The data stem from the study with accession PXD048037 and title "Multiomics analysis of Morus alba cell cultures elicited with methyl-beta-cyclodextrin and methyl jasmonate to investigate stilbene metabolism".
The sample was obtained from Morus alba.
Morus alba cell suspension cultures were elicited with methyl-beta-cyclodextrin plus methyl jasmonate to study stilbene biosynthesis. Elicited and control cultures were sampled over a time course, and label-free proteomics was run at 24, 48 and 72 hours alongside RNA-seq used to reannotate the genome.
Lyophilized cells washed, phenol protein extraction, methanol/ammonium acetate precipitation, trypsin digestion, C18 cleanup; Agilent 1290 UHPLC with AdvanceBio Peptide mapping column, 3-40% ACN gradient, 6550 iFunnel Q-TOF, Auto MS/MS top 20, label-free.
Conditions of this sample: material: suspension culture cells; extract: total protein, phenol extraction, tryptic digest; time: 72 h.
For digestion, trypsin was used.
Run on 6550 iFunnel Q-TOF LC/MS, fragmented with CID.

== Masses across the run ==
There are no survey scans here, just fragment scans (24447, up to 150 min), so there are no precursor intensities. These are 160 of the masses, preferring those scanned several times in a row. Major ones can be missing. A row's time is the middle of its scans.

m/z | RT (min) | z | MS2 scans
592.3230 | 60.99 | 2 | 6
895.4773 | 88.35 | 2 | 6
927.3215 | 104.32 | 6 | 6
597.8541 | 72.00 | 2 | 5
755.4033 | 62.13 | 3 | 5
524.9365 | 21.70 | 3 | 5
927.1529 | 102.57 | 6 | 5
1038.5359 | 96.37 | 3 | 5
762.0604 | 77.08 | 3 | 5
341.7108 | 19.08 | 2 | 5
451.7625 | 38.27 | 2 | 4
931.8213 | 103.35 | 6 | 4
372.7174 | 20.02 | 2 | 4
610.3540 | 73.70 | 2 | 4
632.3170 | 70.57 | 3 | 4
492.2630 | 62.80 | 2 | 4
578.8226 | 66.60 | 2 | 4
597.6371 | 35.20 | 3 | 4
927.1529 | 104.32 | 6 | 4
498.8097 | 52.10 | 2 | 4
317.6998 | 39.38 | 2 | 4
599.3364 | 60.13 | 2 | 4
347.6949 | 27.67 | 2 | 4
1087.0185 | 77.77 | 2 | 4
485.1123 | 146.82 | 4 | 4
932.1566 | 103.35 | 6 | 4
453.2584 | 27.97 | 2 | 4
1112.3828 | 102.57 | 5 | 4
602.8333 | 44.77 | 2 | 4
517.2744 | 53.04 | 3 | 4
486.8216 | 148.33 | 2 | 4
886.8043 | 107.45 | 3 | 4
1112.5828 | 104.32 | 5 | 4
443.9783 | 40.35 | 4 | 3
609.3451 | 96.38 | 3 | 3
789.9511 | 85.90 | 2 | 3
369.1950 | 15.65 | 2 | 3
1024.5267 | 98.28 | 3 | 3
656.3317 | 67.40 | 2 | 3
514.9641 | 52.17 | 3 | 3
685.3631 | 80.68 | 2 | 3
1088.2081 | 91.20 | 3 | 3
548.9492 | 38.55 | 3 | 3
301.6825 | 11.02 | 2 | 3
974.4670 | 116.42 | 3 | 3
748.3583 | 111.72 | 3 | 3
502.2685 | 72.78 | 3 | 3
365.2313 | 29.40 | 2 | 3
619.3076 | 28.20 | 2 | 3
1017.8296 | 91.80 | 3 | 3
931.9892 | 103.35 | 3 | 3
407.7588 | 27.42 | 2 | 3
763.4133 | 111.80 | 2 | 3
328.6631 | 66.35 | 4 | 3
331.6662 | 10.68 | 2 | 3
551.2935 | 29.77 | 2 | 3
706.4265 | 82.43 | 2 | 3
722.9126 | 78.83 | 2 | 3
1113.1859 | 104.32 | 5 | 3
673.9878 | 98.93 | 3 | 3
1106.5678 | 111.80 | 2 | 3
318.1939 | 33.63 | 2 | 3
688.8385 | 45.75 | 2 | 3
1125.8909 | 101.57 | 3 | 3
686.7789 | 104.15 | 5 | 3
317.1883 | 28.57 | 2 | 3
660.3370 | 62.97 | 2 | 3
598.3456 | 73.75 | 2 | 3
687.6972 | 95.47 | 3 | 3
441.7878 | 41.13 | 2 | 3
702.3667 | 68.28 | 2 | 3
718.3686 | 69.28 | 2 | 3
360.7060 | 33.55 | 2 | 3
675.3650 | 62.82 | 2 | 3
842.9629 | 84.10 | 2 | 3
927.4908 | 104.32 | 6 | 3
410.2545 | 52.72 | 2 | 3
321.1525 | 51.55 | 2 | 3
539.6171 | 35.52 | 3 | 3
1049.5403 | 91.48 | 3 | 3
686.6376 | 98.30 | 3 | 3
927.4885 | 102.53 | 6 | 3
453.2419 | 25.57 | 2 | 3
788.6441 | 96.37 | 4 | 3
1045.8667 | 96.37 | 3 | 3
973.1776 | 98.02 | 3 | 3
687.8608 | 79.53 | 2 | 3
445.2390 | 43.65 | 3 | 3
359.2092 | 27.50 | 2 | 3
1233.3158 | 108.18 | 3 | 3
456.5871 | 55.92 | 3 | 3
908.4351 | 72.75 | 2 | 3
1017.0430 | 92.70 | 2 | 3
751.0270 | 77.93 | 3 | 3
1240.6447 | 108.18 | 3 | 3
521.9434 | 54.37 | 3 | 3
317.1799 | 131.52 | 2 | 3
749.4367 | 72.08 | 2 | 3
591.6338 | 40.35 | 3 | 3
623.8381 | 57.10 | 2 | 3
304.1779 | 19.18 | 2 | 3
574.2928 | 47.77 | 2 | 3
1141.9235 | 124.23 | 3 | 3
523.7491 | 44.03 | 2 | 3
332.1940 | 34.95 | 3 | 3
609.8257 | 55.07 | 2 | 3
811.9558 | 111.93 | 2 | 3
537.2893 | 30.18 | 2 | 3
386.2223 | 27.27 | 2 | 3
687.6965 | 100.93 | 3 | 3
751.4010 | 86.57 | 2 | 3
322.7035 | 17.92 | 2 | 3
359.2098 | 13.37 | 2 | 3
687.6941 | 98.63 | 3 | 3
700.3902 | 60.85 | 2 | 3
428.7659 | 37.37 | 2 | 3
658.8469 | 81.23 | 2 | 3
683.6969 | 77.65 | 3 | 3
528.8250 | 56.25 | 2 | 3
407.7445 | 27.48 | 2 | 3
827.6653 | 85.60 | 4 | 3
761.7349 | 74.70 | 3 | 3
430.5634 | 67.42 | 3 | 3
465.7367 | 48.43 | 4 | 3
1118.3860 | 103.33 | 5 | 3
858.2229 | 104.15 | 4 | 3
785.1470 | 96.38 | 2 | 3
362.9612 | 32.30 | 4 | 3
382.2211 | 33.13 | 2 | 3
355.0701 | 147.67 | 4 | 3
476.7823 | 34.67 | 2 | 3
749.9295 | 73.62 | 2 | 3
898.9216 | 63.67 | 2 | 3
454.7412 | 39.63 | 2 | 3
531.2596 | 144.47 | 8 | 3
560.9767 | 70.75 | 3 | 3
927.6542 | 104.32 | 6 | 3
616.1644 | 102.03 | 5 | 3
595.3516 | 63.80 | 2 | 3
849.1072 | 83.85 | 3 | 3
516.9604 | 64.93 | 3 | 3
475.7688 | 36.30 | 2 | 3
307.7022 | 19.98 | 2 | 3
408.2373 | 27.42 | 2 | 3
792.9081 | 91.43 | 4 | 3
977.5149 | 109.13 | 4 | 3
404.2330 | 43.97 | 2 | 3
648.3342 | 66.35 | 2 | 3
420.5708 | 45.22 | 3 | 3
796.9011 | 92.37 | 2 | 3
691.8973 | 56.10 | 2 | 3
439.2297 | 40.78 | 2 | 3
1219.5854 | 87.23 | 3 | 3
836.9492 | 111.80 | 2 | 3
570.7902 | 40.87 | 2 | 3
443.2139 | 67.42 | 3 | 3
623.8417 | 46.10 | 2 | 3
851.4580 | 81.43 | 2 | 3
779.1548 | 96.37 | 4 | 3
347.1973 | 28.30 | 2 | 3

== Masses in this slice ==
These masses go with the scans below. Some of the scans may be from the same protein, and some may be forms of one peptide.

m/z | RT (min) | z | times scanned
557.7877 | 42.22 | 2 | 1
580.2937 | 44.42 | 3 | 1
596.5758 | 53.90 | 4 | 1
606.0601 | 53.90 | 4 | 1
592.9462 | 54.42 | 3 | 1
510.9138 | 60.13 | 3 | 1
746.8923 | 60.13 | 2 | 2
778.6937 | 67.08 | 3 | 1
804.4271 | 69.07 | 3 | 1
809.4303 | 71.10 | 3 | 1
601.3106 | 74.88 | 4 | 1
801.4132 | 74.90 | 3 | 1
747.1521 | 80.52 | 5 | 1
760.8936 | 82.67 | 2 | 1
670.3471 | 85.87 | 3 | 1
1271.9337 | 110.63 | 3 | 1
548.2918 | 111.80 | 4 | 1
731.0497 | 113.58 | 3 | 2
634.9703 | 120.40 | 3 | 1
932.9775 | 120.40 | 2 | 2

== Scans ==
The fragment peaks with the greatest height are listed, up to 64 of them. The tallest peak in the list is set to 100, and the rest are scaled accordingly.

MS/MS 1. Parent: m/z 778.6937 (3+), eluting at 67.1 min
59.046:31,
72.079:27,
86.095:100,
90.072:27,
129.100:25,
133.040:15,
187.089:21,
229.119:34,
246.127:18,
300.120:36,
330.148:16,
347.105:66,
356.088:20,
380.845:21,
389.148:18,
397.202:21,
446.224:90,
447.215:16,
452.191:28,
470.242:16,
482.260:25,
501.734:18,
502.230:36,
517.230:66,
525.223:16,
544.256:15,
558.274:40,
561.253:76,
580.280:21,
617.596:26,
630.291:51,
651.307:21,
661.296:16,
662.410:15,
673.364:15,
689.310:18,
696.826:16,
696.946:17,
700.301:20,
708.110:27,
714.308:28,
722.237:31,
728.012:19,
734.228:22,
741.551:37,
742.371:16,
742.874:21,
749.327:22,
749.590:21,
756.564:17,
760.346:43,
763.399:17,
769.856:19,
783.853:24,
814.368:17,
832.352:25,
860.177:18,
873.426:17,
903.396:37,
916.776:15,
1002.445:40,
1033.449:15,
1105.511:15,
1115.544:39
Match: LC[Carbamidomethyl]DQISDAVLDAC[Carbamidomethyl]LAQDPDSK
Est. probability: 0.98
What each peak is:
ion	m/z
V immonium	72.079
L/I immonium	86.095
y1-H2O	129.100
a2	246.127
internal-PDS	300.120
b3	389.148
y4	446.224
y9²⁺	517.230
y5	561.253
b5	630.291
y6	689.310
b6-NH3	700.301
y7	760.346
b7	832.352
y8	873.426
b8	903.396
b9	1002.445
y9	1033.449
b10	1115.544

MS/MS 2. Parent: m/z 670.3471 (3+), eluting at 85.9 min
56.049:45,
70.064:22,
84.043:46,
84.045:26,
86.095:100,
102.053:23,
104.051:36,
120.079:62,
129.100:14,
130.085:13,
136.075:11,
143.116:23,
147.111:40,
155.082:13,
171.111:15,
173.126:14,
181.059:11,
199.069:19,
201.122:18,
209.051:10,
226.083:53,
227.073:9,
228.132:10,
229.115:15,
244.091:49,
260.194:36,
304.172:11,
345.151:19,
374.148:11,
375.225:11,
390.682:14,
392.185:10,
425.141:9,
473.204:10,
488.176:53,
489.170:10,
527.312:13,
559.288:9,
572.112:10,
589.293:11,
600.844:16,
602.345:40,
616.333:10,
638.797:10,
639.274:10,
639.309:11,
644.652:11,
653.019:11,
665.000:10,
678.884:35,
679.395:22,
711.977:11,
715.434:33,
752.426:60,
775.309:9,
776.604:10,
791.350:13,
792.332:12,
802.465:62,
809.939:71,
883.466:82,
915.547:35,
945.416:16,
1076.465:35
Match: ENFDFRPGM[Oxidation]IAINLDLK
Est. probability: 0.99
What each peak is:
ion	m/z
P immonium	70.064
E-H2O immonium	84.043
L/I immonium	86.095
a1	102.053
M immonium	104.051
F immonium	120.079
y1-H2O	129.100
y1-NH3	130.085
y1	147.111
internal-PG	155.082
b2-H2O	226.083
internal-IN	228.132
b2	244.091
y2	260.194
y3	375.225
b4-H2O	488.176
b4-NH3	489.170
y11²⁺	600.844
y5	602.345
b11-H2O²⁺	638.797
b11-NH3²⁺	639.274
y12²⁺	678.884
y6	715.434
y13²⁺	752.426
b6-H2O	791.350
b6-NH3	792.332
y14²⁺	809.939
y15²⁺	883.466
b8-H2O	945.416

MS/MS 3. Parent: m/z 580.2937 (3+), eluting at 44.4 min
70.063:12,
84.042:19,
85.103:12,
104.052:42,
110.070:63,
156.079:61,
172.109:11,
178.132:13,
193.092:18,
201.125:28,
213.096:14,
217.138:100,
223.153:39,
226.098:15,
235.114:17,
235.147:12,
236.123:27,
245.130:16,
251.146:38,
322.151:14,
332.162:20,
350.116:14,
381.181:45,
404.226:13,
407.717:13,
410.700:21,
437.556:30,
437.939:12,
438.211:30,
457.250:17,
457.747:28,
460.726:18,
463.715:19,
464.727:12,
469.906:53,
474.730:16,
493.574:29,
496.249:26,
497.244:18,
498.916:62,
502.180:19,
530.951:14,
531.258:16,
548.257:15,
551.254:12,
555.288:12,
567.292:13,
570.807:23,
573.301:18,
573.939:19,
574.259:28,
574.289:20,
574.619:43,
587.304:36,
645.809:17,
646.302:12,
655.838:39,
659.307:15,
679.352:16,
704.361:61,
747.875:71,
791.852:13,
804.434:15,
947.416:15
Match: MLSPHILGEGHYGTAR
Est. probability: 0.99
What each peak is:
ion	m/z
P immonium	70.063
M immonium	104.052
H immonium	110.070
internal-LS	201.125
a2	217.138
b2	245.130
internal-SPH	322.151
b3	332.162
y7²⁺	381.181
y4	404.226
y13³⁺	469.906
y14³⁺	498.916
b5-H2O	548.257
y5	567.292
precursor-H2O³⁺	574.289
precursor-NH3³⁺	574.619
y11²⁺	587.304
y12²⁺	655.838
b6	679.352
y6	704.361
y14²⁺	747.875
y15²⁺	804.434
y9	947.416

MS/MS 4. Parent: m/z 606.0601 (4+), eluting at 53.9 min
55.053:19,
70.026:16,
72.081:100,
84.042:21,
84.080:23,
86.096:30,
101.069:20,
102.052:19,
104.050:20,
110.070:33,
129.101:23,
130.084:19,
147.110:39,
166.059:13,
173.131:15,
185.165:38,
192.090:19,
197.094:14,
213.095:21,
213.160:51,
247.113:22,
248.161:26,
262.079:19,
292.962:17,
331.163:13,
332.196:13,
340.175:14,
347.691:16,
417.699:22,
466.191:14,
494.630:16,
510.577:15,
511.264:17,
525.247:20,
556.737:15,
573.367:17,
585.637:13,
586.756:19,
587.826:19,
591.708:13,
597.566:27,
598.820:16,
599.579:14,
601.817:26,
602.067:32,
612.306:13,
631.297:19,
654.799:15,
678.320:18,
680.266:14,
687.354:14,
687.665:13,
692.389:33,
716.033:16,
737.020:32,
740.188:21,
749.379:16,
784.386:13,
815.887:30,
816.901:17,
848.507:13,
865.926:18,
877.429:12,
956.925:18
Match: no peptide assigned

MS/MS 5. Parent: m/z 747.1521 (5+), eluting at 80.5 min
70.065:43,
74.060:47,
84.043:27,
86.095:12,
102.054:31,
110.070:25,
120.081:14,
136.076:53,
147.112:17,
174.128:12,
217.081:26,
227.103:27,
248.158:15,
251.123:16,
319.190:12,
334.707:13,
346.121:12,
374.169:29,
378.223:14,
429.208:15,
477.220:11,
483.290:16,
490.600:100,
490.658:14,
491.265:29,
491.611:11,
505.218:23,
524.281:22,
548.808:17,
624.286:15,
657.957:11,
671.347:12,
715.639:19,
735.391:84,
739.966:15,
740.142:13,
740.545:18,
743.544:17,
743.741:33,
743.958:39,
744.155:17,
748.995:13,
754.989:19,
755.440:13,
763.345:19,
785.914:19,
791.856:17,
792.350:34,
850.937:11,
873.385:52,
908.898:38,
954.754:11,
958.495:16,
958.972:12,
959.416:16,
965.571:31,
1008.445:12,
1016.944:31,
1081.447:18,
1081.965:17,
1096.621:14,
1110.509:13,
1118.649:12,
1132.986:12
Match: RPEEIGAGDQGHMFGYATDETPEFMPLSHVLATK
Est. probability: 0.90
What each peak is:
ion	m/z
P immonium	70.065
y1²⁺	74.060
E-H2O immonium	84.043
L/I immonium	86.095
E immonium	102.054
H immonium	110.070
F immonium	120.081
Y immonium	136.076
y1	147.112
internal-TD	217.081
internal-PE	227.103
y2	248.158
y3	319.190
y6²⁺	334.707
internal-TDE	346.121
internal-PEF	374.169
y7²⁺	378.223
y9²⁺	483.290
y13³⁺	490.600
y14³⁺	524.281
y10²⁺	548.808
b12²⁺	624.286
y13²⁺	735.391
precursor-H2O⁵⁺	743.544
precursor-NH3⁵⁺	743.741
b21³⁺	754.989
y7	755.440
b14²⁺	763.345
y14²⁺	785.914
b15²⁺	791.856
b16²⁺	873.385
b17²⁺	908.898
y17²⁺	958.495
b18²⁺	959.416
y9	965.571
b19-NH3²⁺	1008.445
b19²⁺	1016.944
b20²⁺	1081.447
y10	1096.621
b11	1110.509

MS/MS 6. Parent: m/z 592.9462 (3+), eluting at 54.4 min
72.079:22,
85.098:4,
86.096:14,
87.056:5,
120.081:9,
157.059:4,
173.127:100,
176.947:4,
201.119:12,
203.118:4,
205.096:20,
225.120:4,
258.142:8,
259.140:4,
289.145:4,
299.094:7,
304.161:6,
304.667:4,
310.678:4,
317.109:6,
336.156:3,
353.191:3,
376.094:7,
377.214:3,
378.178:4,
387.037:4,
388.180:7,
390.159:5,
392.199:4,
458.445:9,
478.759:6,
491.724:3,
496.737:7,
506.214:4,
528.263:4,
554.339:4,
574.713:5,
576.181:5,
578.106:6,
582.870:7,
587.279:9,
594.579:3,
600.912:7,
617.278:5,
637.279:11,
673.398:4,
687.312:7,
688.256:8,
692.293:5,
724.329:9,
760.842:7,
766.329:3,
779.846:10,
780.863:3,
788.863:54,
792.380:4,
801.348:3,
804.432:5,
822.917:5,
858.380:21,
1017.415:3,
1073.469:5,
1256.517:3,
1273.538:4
Match: SIGFVSDNVGLDADHCK
Est. probability: 0.55
Close rivals: other (confidence 0.45)
What each peak is:
ion	m/z
V immonium	72.079
L/I immonium	86.096
N immonium	87.056
F immonium	120.081
a2	173.127
internal-GF	205.096
b3	258.142
internal-SDN	317.109
precursor-NH3³⁺	587.279
y12²⁺	637.279
y15-H2O²⁺	779.846
y15²⁺	788.863
y7	801.348
y8	858.380
y12-NH3	1256.517
y12	1273.538

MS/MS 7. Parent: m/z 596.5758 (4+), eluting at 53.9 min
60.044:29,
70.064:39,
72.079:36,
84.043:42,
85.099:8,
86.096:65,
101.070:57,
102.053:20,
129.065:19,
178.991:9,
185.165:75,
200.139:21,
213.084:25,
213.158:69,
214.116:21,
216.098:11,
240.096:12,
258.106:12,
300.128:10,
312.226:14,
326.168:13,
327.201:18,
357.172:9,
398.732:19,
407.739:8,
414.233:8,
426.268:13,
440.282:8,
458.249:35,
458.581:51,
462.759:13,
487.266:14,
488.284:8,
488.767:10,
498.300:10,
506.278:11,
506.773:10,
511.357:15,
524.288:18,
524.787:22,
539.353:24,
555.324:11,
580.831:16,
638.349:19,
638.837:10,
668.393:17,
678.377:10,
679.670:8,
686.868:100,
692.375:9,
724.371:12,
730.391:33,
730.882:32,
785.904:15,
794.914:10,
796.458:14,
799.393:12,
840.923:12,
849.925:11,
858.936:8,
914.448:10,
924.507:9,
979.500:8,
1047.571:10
Match: VLVNIEQQSPDIAQGVHGHLTK
Est. probability: 0.99
What each peak is:
ion	m/z
S immonium	60.044
P immonium	70.064
V immonium	72.079
E-H2O immonium	84.043
L/I immonium	86.096
Q immonium	101.070
a2	185.165
b2	213.158
internal-VN	214.116
internal-QS	216.098
internal-EQ-H2O	240.096
internal-EQ	258.106
b3	312.226
internal-PDI	326.168
internal-LVN	327.201
b4	426.268
internal-LVNI	440.282
y13³⁺	458.249
y13³⁺ M+1	458.581
y14³⁺	487.266
y9²⁺	488.767
y4	498.300
a5	511.357
y10²⁺	524.288
y10²⁺ M+1	524.787
b5	539.353
y5	555.324
y11²⁺	580.831
y12²⁺	638.349
b6	668.393
y13²⁺	686.868
y6	692.375
y20³⁺	724.371
y14²⁺	730.391
y15-NH3²⁺	785.904
b7	796.458
y16-NH3²⁺	849.925
y17-NH3²⁺	914.448
b8	924.507
y18²⁺	979.500
y10	1047.571

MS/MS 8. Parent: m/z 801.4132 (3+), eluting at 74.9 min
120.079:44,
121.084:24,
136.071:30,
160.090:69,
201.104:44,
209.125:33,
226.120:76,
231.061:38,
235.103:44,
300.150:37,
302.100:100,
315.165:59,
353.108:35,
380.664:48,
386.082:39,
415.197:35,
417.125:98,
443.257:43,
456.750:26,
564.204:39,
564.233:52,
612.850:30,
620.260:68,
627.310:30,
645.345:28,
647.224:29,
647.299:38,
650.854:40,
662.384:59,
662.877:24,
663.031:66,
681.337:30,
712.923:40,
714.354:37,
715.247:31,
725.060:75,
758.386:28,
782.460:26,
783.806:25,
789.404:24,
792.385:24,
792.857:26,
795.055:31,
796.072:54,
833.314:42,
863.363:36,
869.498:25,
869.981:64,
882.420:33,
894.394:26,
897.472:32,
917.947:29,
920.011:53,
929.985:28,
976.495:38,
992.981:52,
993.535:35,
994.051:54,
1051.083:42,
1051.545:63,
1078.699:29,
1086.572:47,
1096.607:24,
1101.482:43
Match: DDADFTWEVVKPLKWEKPQA
Est. probability: 0.90
What each peak is:
ion	m/z
F immonium	120.079
b2	231.061
b3	302.100
y3	315.165
internal-WEV	415.197
b4	417.125
y4	443.257
b5	564.204
y10²⁺	612.850
b6-H2O	647.224
y11²⁺	662.384
y6	758.386
b7-H2O	833.314
y14²⁺	869.498
y15²⁺	920.011
y16²⁺	993.535
y18²⁺	1086.572
y9	1096.607

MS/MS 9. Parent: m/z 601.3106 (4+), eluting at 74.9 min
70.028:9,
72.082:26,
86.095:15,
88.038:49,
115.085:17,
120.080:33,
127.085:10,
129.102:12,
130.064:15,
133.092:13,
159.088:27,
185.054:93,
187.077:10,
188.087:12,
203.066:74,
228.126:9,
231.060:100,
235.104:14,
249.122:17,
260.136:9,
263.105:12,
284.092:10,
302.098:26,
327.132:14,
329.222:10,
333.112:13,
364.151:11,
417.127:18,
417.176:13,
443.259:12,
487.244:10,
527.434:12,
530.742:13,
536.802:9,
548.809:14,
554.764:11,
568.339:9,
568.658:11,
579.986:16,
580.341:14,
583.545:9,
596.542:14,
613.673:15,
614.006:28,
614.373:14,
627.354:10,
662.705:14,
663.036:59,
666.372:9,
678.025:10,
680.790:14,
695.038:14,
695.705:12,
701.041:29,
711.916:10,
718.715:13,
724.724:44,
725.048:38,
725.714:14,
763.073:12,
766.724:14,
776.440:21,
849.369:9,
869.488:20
Same neutral mass as scan 8, at another charge and at about the same time. Recurring here: that scan's b2, b3, b4, y4 and y14²⁺.
Match: DDADFTWEVVKPLKWEKPQA
Est. probability: 0.99
What each peak is:
ion	m/z
V immonium	72.082
L/I immonium	86.095
a1	88.038
F immonium	120.080
a2	203.066
b2	231.060
internal-FT	249.122
b3-H2O	284.092
b3	302.098
internal-DFT	364.151
b4	417.127
internal-TWE	417.176
y4	443.259
y9²⁺	548.809
y14³⁺	579.986
y15³⁺	613.673
y15³⁺ M+1	614.006
y16³⁺	662.705
y17³⁺	701.041
y12²⁺	711.916
y18³⁺	724.724
y19³⁺	763.073
y13²⁺	776.440
y14²⁺	869.488

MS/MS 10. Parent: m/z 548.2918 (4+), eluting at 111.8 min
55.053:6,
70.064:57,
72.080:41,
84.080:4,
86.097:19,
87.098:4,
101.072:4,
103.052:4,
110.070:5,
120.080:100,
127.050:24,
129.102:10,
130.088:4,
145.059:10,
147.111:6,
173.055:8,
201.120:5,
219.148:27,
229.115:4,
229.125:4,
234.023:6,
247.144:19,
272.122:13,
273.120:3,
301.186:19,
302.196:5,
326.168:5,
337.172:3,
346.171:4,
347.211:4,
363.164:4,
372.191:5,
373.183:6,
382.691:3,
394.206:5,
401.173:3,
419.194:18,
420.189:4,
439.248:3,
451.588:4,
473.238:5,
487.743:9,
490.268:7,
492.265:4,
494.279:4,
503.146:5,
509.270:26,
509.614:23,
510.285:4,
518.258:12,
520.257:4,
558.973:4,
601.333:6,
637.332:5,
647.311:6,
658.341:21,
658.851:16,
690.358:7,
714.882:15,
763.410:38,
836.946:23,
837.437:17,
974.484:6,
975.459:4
Match: AIEFGPFAPISVSKVEDAANK
Est. probability: 0.45
Close rivals: other (confidence 0.55)
What each peak is:
ion	m/z
P immonium	70.064
V immonium	72.080
K-NH3 immonium	84.080
L/I immonium	86.097
L/I immonium M+1	87.098
F immonium	120.080
y1-H2O	129.102
y1-NH3	130.088
y1	147.111
internal-IS	201.120
internal-VE	229.115
internal-GPFA	373.183
b5	518.258
y14²⁺	714.882
b15-H2O²⁺	763.410
b16²⁺	836.946

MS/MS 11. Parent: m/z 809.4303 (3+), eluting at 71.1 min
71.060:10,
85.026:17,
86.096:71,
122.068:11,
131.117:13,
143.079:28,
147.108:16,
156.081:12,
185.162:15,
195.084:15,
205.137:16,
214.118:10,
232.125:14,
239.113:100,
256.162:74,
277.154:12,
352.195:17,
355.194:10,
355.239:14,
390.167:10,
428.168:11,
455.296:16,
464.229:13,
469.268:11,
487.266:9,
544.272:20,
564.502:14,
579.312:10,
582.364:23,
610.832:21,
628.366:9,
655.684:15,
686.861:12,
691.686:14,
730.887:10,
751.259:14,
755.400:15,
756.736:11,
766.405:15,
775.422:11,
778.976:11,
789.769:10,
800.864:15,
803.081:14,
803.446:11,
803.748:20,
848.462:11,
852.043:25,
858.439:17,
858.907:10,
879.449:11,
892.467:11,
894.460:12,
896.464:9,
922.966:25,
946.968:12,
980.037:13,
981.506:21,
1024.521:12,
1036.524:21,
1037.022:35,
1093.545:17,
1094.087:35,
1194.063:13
Match: [Carbamyl]-VLVNIEQQSPDIAQGVHGHLTK
Est. probability: 0.35
Close rivals: other (confidence 0.65)
What each peak is:
ion	m/z
L/I immonium	86.096
b1	143.079
b2	256.162
internal-HLT	352.195
b3	355.239
b4	469.268
b5	582.364
y13²⁺	686.861
precursor-NH3³⁺	803.748
y8	848.462
y16²⁺	858.439
y17²⁺	922.966
b19-H2O²⁺	1024.521
y19²⁺	1036.524
y19²⁺ M+1	1037.022

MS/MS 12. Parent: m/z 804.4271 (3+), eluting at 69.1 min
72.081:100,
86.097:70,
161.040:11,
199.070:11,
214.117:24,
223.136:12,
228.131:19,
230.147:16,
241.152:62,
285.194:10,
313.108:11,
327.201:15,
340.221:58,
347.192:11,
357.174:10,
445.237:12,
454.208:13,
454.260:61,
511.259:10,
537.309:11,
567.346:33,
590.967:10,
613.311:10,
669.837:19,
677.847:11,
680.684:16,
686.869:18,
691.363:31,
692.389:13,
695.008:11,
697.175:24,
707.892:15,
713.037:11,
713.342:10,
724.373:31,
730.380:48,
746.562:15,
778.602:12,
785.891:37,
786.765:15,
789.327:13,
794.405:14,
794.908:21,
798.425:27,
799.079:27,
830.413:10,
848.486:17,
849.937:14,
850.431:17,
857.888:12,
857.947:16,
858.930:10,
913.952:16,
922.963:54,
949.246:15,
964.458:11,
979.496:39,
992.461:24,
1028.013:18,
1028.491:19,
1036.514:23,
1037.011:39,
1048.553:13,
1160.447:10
Match: [Formyl]-VLVNIEQQSPDIAQGVHGHLTK
Est. probability: 0.40
Close rivals: other (confidence 0.60)
What each peak is:
ion	m/z
V immonium	72.081
L/I immonium	86.097
internal-VN	214.117
internal-NI	228.131
y2-H2O	230.147
b2	241.152
internal-LVN	327.201
b3	340.221
internal-NIE	357.174
b4	454.260
y5-H2O	537.309
b5	567.346
y13-H2O²⁺	677.847
y13²⁺	686.869
y6	692.389
y20³⁺	724.373
y14²⁺	730.380
y15-NH3²⁺	785.891
y15²⁺	794.405
y15²⁺ M+1	794.908
precursor-H2O³⁺	798.425
y8	848.486
y16-NH3²⁺	849.937
y17-H2O²⁺	913.952
y17²⁺	922.963
y18²⁺	979.496
y19-NH3²⁺	1028.013
y19²⁺	1036.514
y19²⁺ M+1	1037.011

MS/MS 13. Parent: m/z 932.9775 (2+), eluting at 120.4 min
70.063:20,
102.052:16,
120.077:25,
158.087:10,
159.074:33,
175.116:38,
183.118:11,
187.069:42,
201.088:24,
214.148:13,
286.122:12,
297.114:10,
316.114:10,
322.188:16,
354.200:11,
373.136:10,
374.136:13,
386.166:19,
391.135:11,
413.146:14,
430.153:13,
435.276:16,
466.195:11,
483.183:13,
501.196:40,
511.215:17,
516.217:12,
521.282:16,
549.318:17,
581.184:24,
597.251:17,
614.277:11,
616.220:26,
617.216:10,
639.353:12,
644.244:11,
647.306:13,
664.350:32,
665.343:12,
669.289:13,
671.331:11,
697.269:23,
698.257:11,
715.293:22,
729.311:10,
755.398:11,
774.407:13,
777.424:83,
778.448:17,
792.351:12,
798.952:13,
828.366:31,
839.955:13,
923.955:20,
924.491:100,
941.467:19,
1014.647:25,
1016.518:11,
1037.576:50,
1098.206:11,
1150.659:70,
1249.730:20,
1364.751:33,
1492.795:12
Match: DAEGQDVLLFIDNIFR
Est. probability: 0.99
What each peak is:
ion	m/z
a2	159.074
y1	175.116
b2	187.069
internal-AE	201.088
b3	316.114
y2	322.188
b4	373.136
internal-AEGQ	386.166
y3	435.276
b5-H2O	483.183
b5	501.196
y4	549.318
b6	616.220
y5-NH3	647.306
y5	664.350
b7-H2O	697.269
b7-NH3	698.257
b7	715.293
y6	777.424
b8	828.366
y14²⁺	839.955
precursor-H2O²⁺	923.955
y7	924.491
b9	941.467
y8	1037.576
y9	1150.659
y10	1249.730
y11	1364.751
y12	1492.795

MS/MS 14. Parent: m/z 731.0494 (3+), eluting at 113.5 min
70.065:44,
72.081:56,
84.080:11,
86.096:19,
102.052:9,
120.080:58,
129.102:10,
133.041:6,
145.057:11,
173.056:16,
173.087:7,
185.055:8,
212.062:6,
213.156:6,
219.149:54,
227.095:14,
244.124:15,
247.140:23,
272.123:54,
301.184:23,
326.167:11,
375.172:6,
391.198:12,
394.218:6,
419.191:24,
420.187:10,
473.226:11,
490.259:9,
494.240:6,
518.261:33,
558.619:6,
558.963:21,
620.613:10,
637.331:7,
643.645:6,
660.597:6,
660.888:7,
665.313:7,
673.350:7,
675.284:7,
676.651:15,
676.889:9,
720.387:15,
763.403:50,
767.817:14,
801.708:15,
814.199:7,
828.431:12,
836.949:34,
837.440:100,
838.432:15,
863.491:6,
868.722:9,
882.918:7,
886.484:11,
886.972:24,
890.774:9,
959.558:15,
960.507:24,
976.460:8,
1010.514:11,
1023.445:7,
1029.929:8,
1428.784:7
Match: AIEFGPFAPISVSKVEDAAN[Deamidated]K
Est. probability: 0.30
Close rivals: AIEFGPFAPISVSKVEDAANK picked at isotope +1 (confidence 0.05); other (confidence 0.65)
What each peak is, taking the likeliest candidate:
ion	m/z
P immonium	70.065
V immonium	72.081
K-NH3 immonium	84.080
L/I immonium	86.096
F immonium	120.080
y1-H2O	129.102
y9-NH3²⁺	473.226
b5	518.261
b16-NH3²⁺	828.431
b16²⁺	836.949
y16²⁺	837.440

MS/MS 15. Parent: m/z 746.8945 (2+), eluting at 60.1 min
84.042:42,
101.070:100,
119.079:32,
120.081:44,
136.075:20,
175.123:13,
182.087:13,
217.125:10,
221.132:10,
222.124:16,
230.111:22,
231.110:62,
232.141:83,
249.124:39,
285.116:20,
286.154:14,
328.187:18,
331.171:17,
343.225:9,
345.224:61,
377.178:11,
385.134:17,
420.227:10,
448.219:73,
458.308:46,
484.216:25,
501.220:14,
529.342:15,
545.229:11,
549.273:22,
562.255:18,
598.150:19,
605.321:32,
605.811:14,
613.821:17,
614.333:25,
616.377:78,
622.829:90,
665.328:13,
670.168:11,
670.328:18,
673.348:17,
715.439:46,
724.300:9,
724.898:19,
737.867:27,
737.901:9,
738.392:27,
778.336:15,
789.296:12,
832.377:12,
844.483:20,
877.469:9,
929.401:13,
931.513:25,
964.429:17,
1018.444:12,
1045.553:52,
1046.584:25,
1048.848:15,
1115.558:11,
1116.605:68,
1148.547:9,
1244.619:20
Match: FTQANSEVSALLGR
Est. probability: 0.99
What each peak is:
ion	m/z
Q immonium	101.070
F immonium	120.081
a2	221.132
internal-TQ	230.111
b2-H2O	231.110
y2	232.141
b2	249.124
y3	345.224
b3	377.178
b4	448.219
y4	458.308
y5	529.342
b5-NH3	545.229
b5	562.255
y12-H2O²⁺	613.821
y6	616.377
y12²⁺	622.829
y13²⁺	673.348
y7	715.439
precursor-H2O²⁺	737.867
b7	778.336
y8	844.483
y9	931.513
b9	964.429
b10-NH3	1018.444
y10	1045.553
y11	1116.605
b11	1148.547
b12-NH3	1244.619

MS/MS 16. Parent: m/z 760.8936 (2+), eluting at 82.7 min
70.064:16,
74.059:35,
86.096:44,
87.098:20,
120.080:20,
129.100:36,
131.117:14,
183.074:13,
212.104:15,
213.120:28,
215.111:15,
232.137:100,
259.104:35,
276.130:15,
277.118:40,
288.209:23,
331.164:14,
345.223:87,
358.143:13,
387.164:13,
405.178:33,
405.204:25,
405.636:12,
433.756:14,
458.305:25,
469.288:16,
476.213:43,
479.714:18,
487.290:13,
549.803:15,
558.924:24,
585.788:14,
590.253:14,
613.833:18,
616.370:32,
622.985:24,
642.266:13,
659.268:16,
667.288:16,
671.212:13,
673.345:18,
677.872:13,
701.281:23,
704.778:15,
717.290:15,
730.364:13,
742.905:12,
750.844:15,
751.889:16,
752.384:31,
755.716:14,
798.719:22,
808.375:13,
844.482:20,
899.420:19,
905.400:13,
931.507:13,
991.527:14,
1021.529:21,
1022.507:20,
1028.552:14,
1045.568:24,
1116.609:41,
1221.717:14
Compared with scan 15, the neutral mass is about 28.00 Da heavier. The peaks in common include scan 15's y3, y4, y6, y8, y9, y10, y11 and y13²⁺. Shifted by that mass: that scan's b2 to 277.118, b3 to 405.178, b4 to 476.213, b5 to 590.253.
Match: [Formyl]-FTQANSEVSALLGR
Est. probability: 0.90
What each peak is:
ion	m/z
T immonium	74.059
L/I immonium	86.096
F immonium	120.080
y2-NH3	215.111
y2	232.137
b2-H2O	259.104
b2	277.118
y3	345.223
b3-H2O	387.164
b3	405.178
y4	458.305
b4	476.213
y11-H2O²⁺	549.803
b5	590.253
y12-H2O²⁺	613.833
y6	616.370
b6-H2O	659.268
y13²⁺	673.345
precursor-H2O²⁺	751.889
precursor-NH3²⁺	752.384
y8	844.482
b8	905.400
y9	931.507
y10-NH3	1028.552
y10	1045.568
y11	1116.609

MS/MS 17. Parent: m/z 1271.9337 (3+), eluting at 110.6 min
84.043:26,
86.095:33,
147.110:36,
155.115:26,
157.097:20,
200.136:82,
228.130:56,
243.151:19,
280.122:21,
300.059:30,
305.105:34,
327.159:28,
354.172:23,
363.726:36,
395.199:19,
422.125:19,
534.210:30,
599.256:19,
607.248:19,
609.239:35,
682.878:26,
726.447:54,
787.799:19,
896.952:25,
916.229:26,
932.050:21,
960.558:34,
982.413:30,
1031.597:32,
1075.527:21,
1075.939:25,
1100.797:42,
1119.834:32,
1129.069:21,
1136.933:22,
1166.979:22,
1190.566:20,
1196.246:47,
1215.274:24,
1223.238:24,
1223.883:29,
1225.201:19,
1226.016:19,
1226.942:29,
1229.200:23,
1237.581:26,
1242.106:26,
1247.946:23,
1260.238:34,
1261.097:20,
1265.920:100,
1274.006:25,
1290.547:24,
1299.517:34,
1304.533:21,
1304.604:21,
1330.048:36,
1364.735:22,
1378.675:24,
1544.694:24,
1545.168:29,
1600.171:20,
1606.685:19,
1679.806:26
Match: no peptide assigned

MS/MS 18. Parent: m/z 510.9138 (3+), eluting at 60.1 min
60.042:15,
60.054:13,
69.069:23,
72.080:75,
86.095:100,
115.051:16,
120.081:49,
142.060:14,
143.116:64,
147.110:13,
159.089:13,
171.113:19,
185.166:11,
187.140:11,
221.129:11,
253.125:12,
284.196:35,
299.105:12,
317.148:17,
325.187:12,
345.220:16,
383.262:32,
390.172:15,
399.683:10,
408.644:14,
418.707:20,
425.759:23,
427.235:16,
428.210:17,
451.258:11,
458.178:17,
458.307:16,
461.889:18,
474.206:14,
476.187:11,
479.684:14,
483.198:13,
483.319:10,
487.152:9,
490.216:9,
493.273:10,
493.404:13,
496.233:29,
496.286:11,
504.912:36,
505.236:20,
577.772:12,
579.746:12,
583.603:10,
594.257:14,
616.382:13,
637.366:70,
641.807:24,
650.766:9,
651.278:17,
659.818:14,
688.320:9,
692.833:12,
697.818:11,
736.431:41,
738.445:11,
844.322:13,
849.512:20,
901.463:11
Match: FTQANSEVSALLGR with a calcium ion in place of two protons (+37.947 Da) (unlocalised)
Est. probability: 0.30
Close rivals: other (confidence 0.70)
What each peak is:
ion	m/z
V immonium	72.080
L/I immonium	86.095
F immonium	120.081
a2	221.129
internal-LLG	284.196
y3	345.220
y4	458.307
y13³⁺	461.889
precursor-H2O³⁺	504.912
precursor-NH3³⁺	505.236
y11²⁺	577.772
y6	616.382
y12²⁺	641.807

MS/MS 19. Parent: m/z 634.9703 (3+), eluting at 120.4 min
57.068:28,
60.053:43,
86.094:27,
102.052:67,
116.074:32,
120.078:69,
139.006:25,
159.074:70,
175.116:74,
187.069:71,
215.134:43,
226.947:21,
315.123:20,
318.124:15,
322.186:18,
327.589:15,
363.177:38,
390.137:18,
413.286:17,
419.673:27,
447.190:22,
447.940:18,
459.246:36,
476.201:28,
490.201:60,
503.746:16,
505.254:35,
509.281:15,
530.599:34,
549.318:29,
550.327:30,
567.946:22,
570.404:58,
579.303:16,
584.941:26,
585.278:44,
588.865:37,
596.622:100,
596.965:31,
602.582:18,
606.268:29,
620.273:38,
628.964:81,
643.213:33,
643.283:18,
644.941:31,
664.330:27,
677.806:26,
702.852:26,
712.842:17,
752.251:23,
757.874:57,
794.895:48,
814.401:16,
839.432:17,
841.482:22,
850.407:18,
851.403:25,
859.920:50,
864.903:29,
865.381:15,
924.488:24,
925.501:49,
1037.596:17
Match: DAEGQDVLLFIDNIFR plus a potassium ion in place of a proton (+37.956 Da), site not determined
Est. probability: 0.40
Close rivals: other (confidence 0.60)
What each peak is:
ion	m/z
L/I immonium	86.094
F immonium	120.078
a2	159.074
y1	175.116
b2	187.069
y2	322.186
y4	549.318
y15³⁺	596.622
precursor-H2O³⁺	628.964
y5	664.330
y14-NH3²⁺	850.407
y7	924.488
y8	1037.596

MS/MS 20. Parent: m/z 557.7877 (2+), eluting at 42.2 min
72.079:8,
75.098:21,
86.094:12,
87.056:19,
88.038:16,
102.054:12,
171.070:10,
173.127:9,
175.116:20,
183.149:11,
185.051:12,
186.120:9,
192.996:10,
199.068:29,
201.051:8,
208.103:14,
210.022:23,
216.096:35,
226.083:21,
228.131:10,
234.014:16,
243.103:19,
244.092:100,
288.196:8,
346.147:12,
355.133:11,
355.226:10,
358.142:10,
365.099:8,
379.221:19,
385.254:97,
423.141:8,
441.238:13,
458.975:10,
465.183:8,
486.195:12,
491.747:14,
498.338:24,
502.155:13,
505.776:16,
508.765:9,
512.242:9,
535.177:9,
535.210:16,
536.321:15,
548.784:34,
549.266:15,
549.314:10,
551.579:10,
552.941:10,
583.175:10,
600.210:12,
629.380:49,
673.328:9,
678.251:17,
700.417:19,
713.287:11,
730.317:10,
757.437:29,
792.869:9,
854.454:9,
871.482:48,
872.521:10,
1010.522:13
Match: NENGAMIPLR
Est. probability: 0.99
What each peak is:
ion	m/z
a1	87.056
E immonium	102.054
y1	175.116
a2	216.096
b2-H2O	226.083
b2	244.092
y7²⁺	379.221
y3	385.254
b5	486.195
y4	498.338
precursor-H2O²⁺	548.784
precursor-NH3²⁺	549.266
b6-NH3	600.210
y5	629.380
y6	700.417
b7-NH3	713.287
b7	730.317
y7	757.437
y8-NH3	854.454
y8	871.482

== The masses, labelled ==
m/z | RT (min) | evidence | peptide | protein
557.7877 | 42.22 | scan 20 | NENGAMIPLR | a variant or close relative of S-adenosylmethionine synthase (W9RAW2)
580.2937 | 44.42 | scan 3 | MLSPHILGEGHYGTAR | ATP synthase subunit beta (W9R2H6)
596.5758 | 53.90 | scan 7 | VLVNIEQQSPDIAQGVHGHLTK | S-adenosylmethionine synthase (W9RAW2)
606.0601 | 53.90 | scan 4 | unknown | -
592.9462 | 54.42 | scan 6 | SIGFVSDNVGLDADHCK (uncertain) | S-adenosylmethionine synthase (W9RAW2), if the peptide is right
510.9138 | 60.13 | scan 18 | FTQANSEVSALLGR plus a calcium ion in place of two protons (+37.947 Da), site not determined (only a guess) | ATP synthase subunit beta (W9R2H6), if the peptide is right
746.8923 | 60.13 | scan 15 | FTQANSEVSALLGR | ATP synthase subunit beta (W9R2H6)
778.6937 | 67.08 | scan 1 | LC[Carbamidomethyl]DQISDAVLDAC[Carbamidomethyl]LAQDPDSK | a variant or close relative of S-adenosylmethionine synthase (W9RAW2)
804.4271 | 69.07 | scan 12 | [Formyl]-VLVNIEQQSPDIAQGVHGHLTK (only a guess) | S-adenosylmethionine synthase (W9RAW2), if the peptide is right
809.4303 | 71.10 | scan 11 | [Carbamyl]-VLVNIEQQSPDIAQGVHGHLTK (only a guess) | S-adenosylmethionine synthase (W9RAW2), if the peptide is right
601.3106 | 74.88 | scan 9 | DDADFTWEVVKPLKWEKPQA | S-adenosylmethionine synthase (W9RAW2)
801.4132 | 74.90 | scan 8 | DDADFTWEVVKPLKWEKPQA | S-adenosylmethionine synthase (W9RAW2)
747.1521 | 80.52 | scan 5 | RPEEIGAGDQGHMFGYATDETPEFMPLSHVLATK | a variant or close relative of S-adenosylmethionine synthase (W9RAW2)
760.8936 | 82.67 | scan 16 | [Formyl]-FTQANSEVSALLGR | ATP synthase subunit beta (W9R2H6)
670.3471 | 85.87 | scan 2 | ENFDFRPGM[Oxidation]IAINLDLK | S-adenosylmethionine synthase (W9RAW2)
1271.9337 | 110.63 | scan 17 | unknown | -
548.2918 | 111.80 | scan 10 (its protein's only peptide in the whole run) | AIEFGPFAPISVSKVEDAANK (only a guess) | E2F transcription factor-like E2FF (W9QXB8), if the peptide is right (rests on one peptide)
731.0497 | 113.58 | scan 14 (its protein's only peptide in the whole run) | AIEFGPFAPISVSKVEDAAN[Deamidated]K (only a guess) | E2F transcription factor-like E2FF (W9QXB8), if the peptide is right (rests on one peptide)
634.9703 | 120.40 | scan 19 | DAEGQDVLLFIDNIFR and a potassium ion in place of a proton (+37.956 Da), position not fixed by the fragments (only a guess) | ATP synthase subunit beta (W9R2H6), if the peptide is right
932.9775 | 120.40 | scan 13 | DAEGQDVLLFIDNIFR | ATP synthase subunit beta (W9R2H6)

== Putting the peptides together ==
- Scans 1, 2, 5, 7, 8, 9 and 20: 6 peptides of S-adenosylmethionine synthase (L484_025140, W9RAW2, Morus notabilis) or of its close relatives. Scans 6, 11 and 12 may belong here too.
- Scans 3, 13, 15 and 16: 3 peptides of ATP synthase subunit beta (L484_025862, W9R2H6, Morus notabilis). These scans cover residues 321-350 and 433-448 of its 555 residues. Scans 18 and 19 may belong here too.